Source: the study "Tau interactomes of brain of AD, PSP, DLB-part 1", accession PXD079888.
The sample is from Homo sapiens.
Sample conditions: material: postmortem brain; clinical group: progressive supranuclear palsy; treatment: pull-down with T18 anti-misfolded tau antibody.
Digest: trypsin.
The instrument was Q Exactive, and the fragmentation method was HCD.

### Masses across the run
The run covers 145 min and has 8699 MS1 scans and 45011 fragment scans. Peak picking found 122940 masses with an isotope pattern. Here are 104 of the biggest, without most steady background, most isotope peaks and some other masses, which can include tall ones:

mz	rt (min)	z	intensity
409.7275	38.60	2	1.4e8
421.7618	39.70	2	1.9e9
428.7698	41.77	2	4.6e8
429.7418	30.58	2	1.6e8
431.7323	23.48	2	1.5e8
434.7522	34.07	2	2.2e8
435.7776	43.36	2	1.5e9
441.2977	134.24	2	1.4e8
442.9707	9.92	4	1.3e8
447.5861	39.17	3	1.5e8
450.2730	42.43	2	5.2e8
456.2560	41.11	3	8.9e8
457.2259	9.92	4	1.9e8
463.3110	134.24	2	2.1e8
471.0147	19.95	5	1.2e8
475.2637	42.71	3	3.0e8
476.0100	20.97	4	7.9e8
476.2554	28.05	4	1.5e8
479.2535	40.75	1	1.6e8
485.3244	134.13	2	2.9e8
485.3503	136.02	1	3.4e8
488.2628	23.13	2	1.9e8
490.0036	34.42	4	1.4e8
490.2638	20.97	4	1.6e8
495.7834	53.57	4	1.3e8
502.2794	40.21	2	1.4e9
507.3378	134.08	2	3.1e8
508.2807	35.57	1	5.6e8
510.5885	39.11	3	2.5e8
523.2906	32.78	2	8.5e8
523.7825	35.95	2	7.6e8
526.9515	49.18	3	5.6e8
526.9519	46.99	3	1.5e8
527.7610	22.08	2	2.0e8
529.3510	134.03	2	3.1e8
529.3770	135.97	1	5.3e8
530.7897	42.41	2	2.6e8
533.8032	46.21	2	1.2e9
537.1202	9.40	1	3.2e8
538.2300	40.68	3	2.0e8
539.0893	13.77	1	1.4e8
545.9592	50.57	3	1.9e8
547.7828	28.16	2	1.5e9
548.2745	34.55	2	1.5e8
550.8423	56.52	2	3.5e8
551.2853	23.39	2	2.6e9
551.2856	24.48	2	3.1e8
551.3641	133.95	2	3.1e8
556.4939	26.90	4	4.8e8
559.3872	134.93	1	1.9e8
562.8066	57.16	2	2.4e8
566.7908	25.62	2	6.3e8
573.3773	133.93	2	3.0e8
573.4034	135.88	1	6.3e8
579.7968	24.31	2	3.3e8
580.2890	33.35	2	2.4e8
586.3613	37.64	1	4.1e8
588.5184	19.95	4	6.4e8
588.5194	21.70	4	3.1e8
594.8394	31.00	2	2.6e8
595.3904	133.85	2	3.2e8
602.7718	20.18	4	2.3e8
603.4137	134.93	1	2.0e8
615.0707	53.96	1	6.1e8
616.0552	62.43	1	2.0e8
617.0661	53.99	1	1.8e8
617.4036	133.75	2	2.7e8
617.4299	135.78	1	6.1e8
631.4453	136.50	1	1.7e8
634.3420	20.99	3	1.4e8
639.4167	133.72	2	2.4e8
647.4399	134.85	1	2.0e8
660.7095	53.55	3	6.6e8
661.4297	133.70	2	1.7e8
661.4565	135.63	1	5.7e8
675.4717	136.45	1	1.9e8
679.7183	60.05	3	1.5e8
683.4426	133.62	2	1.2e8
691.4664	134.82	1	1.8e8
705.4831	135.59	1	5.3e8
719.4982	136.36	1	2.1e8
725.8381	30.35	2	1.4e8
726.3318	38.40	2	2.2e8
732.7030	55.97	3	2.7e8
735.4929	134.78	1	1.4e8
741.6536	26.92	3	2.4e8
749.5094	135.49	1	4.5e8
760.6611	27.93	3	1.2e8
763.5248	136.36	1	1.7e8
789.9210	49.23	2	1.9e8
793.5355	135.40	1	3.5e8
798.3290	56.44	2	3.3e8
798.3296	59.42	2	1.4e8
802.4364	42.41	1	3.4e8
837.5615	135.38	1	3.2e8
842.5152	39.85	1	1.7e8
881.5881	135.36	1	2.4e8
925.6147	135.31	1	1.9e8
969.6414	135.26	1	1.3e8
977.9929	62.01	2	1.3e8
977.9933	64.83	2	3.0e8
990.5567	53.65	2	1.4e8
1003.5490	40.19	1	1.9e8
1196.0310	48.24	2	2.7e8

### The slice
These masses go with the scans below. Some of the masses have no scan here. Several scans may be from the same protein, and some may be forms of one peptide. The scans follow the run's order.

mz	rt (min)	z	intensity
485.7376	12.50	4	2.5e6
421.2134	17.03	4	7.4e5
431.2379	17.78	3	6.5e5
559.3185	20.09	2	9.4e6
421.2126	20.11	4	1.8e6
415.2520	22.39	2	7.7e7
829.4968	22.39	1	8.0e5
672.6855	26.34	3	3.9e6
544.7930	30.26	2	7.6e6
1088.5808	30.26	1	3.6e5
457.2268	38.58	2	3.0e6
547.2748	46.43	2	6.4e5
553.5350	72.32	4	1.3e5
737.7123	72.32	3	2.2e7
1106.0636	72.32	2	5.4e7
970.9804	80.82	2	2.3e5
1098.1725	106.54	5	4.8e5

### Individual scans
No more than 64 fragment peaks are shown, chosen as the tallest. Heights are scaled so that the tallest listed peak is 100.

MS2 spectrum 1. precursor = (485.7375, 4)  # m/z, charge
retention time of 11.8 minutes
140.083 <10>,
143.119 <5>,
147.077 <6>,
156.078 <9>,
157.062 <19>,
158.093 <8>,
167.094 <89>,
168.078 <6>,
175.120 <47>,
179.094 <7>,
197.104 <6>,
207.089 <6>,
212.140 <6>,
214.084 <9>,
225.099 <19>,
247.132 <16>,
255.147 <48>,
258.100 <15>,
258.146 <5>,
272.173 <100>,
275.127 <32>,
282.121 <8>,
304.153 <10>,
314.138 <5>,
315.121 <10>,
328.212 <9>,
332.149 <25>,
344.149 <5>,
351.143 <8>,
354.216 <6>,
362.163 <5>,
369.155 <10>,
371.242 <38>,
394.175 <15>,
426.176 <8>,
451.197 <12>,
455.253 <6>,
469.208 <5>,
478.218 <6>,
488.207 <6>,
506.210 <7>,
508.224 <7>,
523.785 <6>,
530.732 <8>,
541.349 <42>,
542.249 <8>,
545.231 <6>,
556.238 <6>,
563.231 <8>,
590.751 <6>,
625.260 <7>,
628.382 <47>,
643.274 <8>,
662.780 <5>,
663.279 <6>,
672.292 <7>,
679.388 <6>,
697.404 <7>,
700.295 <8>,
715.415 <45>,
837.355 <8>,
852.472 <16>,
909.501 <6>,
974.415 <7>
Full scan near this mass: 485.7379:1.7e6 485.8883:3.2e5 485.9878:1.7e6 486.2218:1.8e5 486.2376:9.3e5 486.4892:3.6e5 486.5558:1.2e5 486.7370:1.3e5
Rank 1: [Formyl]-ETEGADSPRPEDSGIVPR
Estimated confidence: 0.25
Lower-ranked matches: ETEGADS[Formyl]PRPEDSGIVPR (0.05); ET[Formyl]EGADSPRPEDSGIVPR (0.05); something unlisted (0.65)
These differ only in where the modification sits.
Annotated peaks, taking the likeliest candidate: 272.173 y2; 255.147 y2-17; 628.382 y6; 175.120 y1; 541.349 y5; 371.242 y3; 158.093 y1-17; 700.295 b13(2+); 590.751 b11-17(2+); 354.216 y3-17; 258.146 internal SGI

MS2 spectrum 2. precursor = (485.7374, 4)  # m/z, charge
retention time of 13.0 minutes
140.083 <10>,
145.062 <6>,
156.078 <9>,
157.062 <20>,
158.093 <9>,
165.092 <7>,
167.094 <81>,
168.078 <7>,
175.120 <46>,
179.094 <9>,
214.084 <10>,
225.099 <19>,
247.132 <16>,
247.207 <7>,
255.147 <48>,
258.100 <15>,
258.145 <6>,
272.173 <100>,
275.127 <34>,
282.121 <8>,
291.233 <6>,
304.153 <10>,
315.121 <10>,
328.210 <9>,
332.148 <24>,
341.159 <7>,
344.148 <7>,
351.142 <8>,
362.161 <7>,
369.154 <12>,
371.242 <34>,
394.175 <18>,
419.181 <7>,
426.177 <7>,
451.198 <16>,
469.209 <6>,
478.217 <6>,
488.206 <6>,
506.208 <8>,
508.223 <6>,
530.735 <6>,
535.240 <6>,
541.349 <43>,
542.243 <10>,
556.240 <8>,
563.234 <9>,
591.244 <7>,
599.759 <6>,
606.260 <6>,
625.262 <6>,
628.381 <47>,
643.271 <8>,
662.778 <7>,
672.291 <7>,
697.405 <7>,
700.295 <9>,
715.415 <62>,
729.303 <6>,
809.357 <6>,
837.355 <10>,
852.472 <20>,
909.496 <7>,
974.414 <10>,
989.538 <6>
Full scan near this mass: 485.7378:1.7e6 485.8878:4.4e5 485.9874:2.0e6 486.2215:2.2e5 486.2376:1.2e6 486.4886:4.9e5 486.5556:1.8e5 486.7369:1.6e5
Rank 1: [Formyl]-ETEGADSPRPEDSGIVPR
Estimated confidence: 0.25
Lower-ranked matches: ETEGADS[Formyl]PRPEDSGIVPR (0.05); ET[Formyl]EGADSPRPEDSGIVPR (0.05); something unlisted (0.65)
These differ only in where the modification sits.
Annotated peaks, taking the likeliest candidate: 272.173 y2; 255.147 y2-17; 628.381 y6; 175.120 y1; 541.349 y5; 371.242 y3; 700.295 b13(2+); 158.093 y1-17; 258.145 internal SGI

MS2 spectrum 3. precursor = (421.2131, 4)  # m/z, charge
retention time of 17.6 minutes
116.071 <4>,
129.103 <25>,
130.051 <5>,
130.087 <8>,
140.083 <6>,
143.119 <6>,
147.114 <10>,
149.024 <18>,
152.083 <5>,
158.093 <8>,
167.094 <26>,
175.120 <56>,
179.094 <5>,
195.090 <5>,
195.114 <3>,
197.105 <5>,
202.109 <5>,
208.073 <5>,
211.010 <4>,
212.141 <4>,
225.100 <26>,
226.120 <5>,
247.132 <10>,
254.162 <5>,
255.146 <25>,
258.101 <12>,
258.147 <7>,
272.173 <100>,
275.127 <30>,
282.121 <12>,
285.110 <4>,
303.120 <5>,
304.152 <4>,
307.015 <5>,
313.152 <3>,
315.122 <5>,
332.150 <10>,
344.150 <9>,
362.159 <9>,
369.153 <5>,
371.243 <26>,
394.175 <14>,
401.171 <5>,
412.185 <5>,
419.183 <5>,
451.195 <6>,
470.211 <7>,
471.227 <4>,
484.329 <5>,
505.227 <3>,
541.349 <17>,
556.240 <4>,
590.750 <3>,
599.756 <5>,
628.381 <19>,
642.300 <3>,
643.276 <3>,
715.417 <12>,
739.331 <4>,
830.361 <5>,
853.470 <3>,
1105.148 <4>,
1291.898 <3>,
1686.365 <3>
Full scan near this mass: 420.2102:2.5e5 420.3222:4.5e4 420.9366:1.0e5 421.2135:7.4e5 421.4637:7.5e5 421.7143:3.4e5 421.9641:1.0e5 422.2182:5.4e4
Rank 1: EGADSPRPEDSGIVPR
Estimated confidence: 0.90
Annotated peaks: 272.173 y2; 175.120 y1; 371.243 y3; 255.146 y2-17; 628.381 y6; 541.349 y5; 158.093 y1-17; 470.211 b9(2+); 258.147 internal SGI; 254.162 y2-18; 599.756 b12(2+); 484.329 y4; 590.750 b12-18(2+)

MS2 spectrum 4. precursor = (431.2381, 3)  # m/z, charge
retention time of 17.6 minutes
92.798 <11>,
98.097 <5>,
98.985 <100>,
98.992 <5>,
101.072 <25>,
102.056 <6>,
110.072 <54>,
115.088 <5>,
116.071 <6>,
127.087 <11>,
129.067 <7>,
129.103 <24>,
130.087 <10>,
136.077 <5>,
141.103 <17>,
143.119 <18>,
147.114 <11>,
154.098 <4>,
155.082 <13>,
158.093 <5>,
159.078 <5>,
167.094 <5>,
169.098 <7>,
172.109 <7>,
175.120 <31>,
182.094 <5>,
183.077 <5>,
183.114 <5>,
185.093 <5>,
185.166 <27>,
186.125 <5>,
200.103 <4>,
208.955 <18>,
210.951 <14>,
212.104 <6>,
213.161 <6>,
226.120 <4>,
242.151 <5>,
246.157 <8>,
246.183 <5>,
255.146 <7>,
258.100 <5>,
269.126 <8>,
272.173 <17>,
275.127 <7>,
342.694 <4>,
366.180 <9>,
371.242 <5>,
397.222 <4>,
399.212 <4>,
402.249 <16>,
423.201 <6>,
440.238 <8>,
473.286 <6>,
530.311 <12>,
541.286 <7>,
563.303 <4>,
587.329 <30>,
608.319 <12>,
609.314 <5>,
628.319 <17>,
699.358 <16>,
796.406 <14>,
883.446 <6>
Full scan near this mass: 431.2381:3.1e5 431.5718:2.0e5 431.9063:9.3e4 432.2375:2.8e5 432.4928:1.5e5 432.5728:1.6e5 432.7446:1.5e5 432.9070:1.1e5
Rank 1: [Carbamidomethyl]-KGPGPGGPGGAGVAR
Estimated confidence: 0.40
Lower-ranked matches: K[Carbamidomethyl]GPGPGGPGGAGVAR (0.15); something unlisted (0.45)
These differ only in where the modification sits.
Annotated peaks, taking the likeliest candidate: 175.120 y1; 587.329 y7; 402.249 y4; 608.319 b7; 530.311 y6; 246.157 y2; 473.286 y5; 186.125 b1; 158.093 y1-17; 342.694 y8(2+); 226.120 b2-17; 397.222 b4

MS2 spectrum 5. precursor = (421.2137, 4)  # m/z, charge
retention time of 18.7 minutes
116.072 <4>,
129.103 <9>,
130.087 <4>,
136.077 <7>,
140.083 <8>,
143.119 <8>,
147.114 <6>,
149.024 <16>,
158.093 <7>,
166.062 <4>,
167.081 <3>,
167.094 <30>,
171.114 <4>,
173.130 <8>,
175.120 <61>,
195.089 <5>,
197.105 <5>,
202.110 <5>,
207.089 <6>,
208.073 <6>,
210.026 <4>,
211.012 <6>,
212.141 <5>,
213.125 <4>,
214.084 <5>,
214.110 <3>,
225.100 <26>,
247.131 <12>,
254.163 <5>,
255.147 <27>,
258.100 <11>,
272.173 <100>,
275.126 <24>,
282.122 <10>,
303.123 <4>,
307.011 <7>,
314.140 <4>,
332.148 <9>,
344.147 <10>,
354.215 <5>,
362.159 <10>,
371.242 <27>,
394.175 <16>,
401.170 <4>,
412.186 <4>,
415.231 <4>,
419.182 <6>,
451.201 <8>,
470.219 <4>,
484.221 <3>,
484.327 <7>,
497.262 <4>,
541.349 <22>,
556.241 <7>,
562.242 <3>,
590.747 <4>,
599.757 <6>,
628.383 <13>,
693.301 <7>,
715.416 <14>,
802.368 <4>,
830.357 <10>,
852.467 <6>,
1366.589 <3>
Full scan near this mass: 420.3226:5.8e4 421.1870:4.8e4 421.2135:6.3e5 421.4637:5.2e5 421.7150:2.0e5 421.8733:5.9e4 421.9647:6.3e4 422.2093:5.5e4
The same precursor as scan 3. The peaks in common include that scan's b9(2+), b12(2+), y1, y2, y3, y4, y5 and y6.
Rank 1: EGADSPRPEDSGIVPR
Estimated confidence: 0.90
Annotated peaks: 272.173 y2; 175.120 y1; 255.147 y2-17; 371.242 y3; 541.349 y5; 628.383 y6; 143.119 internal GI-28; 484.327 y4; 158.093 y1-17; 599.757 b12(2+); 254.163 y2-18; 354.215 y3-17; 470.219 b9(2+); 590.747 b12-18(2+); 171.114 internal GI; 562.242 b11-18(2+)

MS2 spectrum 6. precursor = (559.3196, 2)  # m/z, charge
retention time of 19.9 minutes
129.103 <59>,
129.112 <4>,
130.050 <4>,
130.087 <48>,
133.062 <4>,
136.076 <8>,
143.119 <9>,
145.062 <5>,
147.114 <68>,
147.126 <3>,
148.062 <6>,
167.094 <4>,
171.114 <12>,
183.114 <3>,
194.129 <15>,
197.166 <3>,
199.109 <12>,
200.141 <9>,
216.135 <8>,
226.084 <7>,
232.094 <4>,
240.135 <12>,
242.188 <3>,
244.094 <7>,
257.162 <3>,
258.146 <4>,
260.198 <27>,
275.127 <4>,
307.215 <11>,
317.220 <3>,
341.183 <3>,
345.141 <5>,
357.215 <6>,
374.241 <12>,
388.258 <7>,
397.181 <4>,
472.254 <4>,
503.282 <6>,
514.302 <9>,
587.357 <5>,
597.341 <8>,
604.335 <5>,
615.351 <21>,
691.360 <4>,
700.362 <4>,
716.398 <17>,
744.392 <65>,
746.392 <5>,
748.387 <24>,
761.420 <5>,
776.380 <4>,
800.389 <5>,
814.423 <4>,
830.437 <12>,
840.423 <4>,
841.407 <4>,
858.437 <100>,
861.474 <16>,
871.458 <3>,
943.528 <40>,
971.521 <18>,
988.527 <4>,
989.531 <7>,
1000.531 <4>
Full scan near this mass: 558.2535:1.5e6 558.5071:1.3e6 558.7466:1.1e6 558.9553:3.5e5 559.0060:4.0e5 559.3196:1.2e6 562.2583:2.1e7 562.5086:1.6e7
Rank 1: KQKETENLK
Estimated confidence: 0.75
Lower-ranked matches: something unlisted (0.25)
Annotated peaks: 858.437 b7; 147.114 y1; 744.392 b6; 129.103 y1-18; 130.087 y1-17; 943.528 a8; 260.198 y2; 615.351 b5; 971.521 b8; 716.398 a6; 861.474 y7; 374.241 y3; 830.437 a7; 240.135 b2-17; 514.302 b4; 597.341 b5-18; 244.094 internal EN; 226.084 internal EN-18; 989.531 y8; 357.215 y3-17; 503.282 y4; 604.335 y5; 587.357 a5; 345.141 internal TEN; 258.146 internal KE; 841.407 b7-17; 840.423 b7-18; 257.162 b2; 242.188 y2-18

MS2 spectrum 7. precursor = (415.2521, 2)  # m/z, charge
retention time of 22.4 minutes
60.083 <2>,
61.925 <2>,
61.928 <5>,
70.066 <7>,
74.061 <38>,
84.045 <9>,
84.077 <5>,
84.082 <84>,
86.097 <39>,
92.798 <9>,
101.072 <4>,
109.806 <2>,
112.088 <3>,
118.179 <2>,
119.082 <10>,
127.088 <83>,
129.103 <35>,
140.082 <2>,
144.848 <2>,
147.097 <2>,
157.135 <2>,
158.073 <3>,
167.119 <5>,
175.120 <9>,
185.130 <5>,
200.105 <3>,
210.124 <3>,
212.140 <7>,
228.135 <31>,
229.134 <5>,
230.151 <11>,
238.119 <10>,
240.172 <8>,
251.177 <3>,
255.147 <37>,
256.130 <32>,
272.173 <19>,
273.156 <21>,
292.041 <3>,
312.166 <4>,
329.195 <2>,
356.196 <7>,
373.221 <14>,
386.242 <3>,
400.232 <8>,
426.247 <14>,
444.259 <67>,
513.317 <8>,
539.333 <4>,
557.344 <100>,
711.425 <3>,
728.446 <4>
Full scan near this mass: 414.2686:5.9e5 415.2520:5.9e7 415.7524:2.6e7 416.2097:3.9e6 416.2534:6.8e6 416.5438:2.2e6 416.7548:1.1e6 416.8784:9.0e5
Rank 1: TKSLQPR
Estimated confidence: 0.99
Annotated peaks: 84.082 imm. K-17; 86.097 imm. L/I; 74.061 a1; 255.147 y2-17; 272.173 y2; 230.151 b2; 84.045 imm. Q-17; 175.120 y1; 513.317 y4; 400.232 y3; 70.066 imm. P; 212.140 b2-18; 101.072 imm. Q; 728.446 y6; 711.425 y6-17; 112.088 imm. R-17

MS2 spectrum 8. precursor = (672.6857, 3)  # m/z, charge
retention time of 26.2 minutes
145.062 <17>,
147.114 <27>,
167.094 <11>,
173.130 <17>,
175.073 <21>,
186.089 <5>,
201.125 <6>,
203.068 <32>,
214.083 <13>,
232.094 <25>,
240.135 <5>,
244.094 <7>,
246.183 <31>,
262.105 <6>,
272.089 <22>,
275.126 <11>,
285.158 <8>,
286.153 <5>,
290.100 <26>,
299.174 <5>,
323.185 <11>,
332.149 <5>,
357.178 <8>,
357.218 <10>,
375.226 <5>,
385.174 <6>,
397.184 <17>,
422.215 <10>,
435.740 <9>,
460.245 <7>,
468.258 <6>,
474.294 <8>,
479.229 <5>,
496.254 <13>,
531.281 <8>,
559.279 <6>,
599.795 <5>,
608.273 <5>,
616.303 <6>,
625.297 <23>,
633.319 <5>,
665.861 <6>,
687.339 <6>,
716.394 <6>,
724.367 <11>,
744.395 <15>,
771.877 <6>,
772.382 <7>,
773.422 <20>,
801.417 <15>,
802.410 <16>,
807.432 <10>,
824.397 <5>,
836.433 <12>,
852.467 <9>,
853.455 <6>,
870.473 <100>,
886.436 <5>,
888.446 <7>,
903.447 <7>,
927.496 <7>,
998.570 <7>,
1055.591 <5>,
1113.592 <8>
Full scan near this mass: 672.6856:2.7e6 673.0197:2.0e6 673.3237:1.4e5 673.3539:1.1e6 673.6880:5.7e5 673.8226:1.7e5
Rank 1: unidentified

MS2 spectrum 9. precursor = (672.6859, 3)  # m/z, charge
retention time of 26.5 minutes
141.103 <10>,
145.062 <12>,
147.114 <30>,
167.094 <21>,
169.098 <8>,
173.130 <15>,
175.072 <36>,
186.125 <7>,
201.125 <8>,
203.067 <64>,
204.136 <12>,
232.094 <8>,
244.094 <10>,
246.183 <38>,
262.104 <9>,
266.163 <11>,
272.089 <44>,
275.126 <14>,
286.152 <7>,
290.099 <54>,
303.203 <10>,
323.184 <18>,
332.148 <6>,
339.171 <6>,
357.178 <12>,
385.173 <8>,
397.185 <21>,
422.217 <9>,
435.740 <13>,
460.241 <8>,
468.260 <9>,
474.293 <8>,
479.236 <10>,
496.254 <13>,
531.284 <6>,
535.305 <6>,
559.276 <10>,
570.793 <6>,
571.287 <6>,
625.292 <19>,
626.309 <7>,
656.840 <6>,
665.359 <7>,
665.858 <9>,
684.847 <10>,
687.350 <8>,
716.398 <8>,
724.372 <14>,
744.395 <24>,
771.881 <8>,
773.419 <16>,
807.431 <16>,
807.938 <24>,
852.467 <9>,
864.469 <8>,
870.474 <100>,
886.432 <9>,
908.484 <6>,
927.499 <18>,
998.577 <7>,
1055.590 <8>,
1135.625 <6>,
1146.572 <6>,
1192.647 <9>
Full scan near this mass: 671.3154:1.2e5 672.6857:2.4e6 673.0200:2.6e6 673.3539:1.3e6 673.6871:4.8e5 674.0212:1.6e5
Rank 1: unknown

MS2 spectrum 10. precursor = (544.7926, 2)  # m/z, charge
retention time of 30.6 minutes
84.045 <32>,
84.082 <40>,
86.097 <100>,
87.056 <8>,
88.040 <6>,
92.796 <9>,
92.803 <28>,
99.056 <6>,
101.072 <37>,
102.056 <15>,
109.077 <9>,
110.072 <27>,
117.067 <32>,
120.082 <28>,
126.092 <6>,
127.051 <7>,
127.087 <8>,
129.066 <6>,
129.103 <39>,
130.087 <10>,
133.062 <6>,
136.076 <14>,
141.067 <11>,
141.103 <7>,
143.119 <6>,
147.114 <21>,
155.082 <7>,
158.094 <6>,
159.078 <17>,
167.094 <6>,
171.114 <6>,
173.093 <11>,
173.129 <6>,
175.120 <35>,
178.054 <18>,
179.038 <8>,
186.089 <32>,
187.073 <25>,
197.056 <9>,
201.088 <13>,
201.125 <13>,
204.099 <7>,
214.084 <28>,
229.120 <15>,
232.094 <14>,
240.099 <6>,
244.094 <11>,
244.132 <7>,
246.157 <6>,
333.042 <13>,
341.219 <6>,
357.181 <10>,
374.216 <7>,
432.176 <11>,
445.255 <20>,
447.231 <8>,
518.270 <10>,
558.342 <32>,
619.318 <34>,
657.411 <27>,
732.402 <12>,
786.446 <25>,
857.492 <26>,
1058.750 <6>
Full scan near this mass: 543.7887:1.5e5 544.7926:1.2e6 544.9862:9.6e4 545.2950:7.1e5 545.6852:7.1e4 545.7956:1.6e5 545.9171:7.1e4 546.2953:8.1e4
Rank 1: LDQLTANSAR
Estimated confidence: 0.90
Annotated peaks: 86.097 imm. L/I; 101.072 imm. Q; 175.120 y1; 619.318 y6; 84.045 imm. Q-17; 229.120 b2; 201.125 a2; 732.402 y7; 518.270 y5; 357.181 b3; 87.056 imm. N; 447.231 y4; 158.094 y1-17; 88.040 imm. D; 246.157 y2

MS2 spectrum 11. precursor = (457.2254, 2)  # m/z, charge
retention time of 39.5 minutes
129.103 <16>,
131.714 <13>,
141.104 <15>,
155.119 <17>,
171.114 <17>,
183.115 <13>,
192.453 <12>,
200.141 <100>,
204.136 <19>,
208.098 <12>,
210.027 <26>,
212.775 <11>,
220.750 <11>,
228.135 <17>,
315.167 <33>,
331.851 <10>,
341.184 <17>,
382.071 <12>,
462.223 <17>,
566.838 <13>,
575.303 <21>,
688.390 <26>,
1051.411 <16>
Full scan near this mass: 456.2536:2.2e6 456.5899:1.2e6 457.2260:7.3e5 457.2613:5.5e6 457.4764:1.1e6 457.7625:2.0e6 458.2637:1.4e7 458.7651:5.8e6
Rank 1: KADHEADK
Estimated confidence: 0.90
Annotated peaks: 200.141 b2; 315.167 b3; 462.223 y4; 129.103 y1-18; 183.115 b2-17

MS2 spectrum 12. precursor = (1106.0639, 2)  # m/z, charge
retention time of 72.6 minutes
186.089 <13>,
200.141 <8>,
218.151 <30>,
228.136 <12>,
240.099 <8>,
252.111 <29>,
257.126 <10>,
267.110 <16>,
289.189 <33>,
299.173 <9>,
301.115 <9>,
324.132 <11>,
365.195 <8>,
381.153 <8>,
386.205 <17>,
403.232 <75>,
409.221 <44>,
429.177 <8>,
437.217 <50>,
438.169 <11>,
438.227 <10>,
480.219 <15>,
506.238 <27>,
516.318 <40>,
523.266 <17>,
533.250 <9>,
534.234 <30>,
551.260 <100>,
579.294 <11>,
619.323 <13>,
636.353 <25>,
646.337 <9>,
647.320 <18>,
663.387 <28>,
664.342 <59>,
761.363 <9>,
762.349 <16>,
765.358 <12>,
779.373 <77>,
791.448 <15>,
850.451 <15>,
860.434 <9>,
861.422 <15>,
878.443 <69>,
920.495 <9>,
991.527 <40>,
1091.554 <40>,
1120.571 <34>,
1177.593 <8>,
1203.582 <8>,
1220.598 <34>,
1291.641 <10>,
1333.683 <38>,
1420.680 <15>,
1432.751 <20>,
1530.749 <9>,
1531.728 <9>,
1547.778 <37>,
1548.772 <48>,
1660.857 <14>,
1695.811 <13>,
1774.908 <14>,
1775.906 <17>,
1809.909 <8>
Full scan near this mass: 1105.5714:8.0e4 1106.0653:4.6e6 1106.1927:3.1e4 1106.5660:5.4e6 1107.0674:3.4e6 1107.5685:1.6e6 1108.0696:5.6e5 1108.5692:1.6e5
Rank 1: LGEHNIDVLEGNEQFINAAK
Estimated confidence: 0.99
Annotated peaks: 551.260 b5; 779.373 b7; 403.232 y4; 878.443 b8; 664.342 b6; 437.217 b4; 1548.772 y14 iso1; 409.221 a4; 516.318 y5; 991.527 b9; 1091.554 y10; 1333.683 y12; 1547.778 y14; 1120.571 b10; 1220.598 y11; 289.189 y3; 218.151 y2; 534.234 b5-17; 252.111 internal HN; 663.387 y6; 636.353 a6; 1432.751 y13; 647.320 b6-17; 1775.906 y16 iso1; 523.266 a5; 386.205 y4-17; 762.349 b7-17; 267.110 internal EH; 791.448 y7; 1420.680 b13; 850.451 a8; 861.422 b8-17; 480.219 internal HNID; 1774.908 y16; 1660.857 y15; 1695.811 b15; 186.089 internal NA; 228.136 internal NI; 324.132 internal GEH; 257.126 internal NAA; 1291.641 b12; 1530.749 y14-17; 301.115 internal EGN; 299.173 internal INA; 920.495 y8; 761.363 b7-18; 860.434 b8-18; 533.250 b5-18; 646.337 b6-18; 200.141 y2-18; 365.195 internal HNI; 1177.593 b11; 1203.582 y11-17; 381.153 internal EHN; 429.177 internal GNEQ

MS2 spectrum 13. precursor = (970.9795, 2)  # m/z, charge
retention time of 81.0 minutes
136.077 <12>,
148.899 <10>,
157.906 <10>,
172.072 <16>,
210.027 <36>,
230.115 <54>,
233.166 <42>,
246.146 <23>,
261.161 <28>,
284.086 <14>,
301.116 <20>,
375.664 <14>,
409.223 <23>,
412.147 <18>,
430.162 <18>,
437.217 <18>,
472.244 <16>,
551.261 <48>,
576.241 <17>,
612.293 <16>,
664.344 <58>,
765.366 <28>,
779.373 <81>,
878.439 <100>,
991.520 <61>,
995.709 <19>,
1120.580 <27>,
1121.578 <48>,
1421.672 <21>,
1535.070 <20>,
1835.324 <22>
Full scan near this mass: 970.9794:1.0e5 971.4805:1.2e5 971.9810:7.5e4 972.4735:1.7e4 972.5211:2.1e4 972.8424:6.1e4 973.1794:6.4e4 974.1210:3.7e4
Relative to scan 12, this peptide measures about 270.17 Da lighter. Shared peaks include that scan's b4, b5, b6, b7, b8, b9 and b10. Moved by the same mass: scan 12's y5 to 246.146 (y2 here).
Rank 1: LGEHNIDVLEGNEQFIN
Estimated confidence: 0.99
Annotated peaks: 878.439 b8; 779.373 b7; 991.520 b9; 664.344 b6; 551.261 b5; 233.166 internal FI-28; 261.161 internal FI; 1120.580 b10; 409.223 a4; 246.146 y2; 301.116 internal EGN; 437.217 b4; 430.162 internal EGNE; 172.072 internal GN

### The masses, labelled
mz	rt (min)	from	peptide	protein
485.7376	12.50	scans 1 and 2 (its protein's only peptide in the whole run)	[Formyl]-ETEGADSPRPEDSGIVPR (only a guess)	RBM20, if the peptide is right (rests on one peptide)
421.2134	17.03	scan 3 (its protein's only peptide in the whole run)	EGADSPRPEDSGIVPR	RBM20 (rests on one peptide)
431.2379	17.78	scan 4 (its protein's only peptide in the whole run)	[Carbamidomethyl]-KGPGPGGPGGAGVAR (only a guess)	NRGN, if the peptide is right (rests on one peptide)
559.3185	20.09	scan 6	KQKETENLK (uncertain)	-
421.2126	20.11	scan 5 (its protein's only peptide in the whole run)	EGADSPRPEDSGIVPR	RBM20 (rests on one peptide)
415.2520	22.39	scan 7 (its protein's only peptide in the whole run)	TKSLQPR	GTF3C1 (rests on one peptide)
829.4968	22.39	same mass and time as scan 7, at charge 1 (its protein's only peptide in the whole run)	TKSLQPR	GTF3C1 (rests on one peptide)
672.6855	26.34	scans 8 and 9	unlabelled	-
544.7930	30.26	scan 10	LDQLTANSAR	GFAP
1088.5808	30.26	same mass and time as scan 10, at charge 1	LDQLTANSAR	GFAP
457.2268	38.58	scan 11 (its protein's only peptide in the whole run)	KADHEADK	ROCK2 (rests on one peptide)
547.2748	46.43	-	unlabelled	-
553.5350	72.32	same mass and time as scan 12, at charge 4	LGEHNIDVLEGNEQFINAAK	Trypsin (P00761) of Sus scrofa, a contaminant
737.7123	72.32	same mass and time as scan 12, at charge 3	LGEHNIDVLEGNEQFINAAK	Trypsin (P00761) of Sus scrofa, a contaminant
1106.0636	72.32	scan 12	LGEHNIDVLEGNEQFINAAK	Trypsin (P00761) of Sus scrofa, a contaminant
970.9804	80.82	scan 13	LGEHNIDVLEGNEQFIN	Trypsin (P00761) of Sus scrofa, a contaminant
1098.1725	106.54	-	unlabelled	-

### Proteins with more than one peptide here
- Scans 12 and 13: 2 peptides of Trypsin (P00761, Sus scrofa), a common contaminant. These scans cover residues 58-77 of its 231 residues.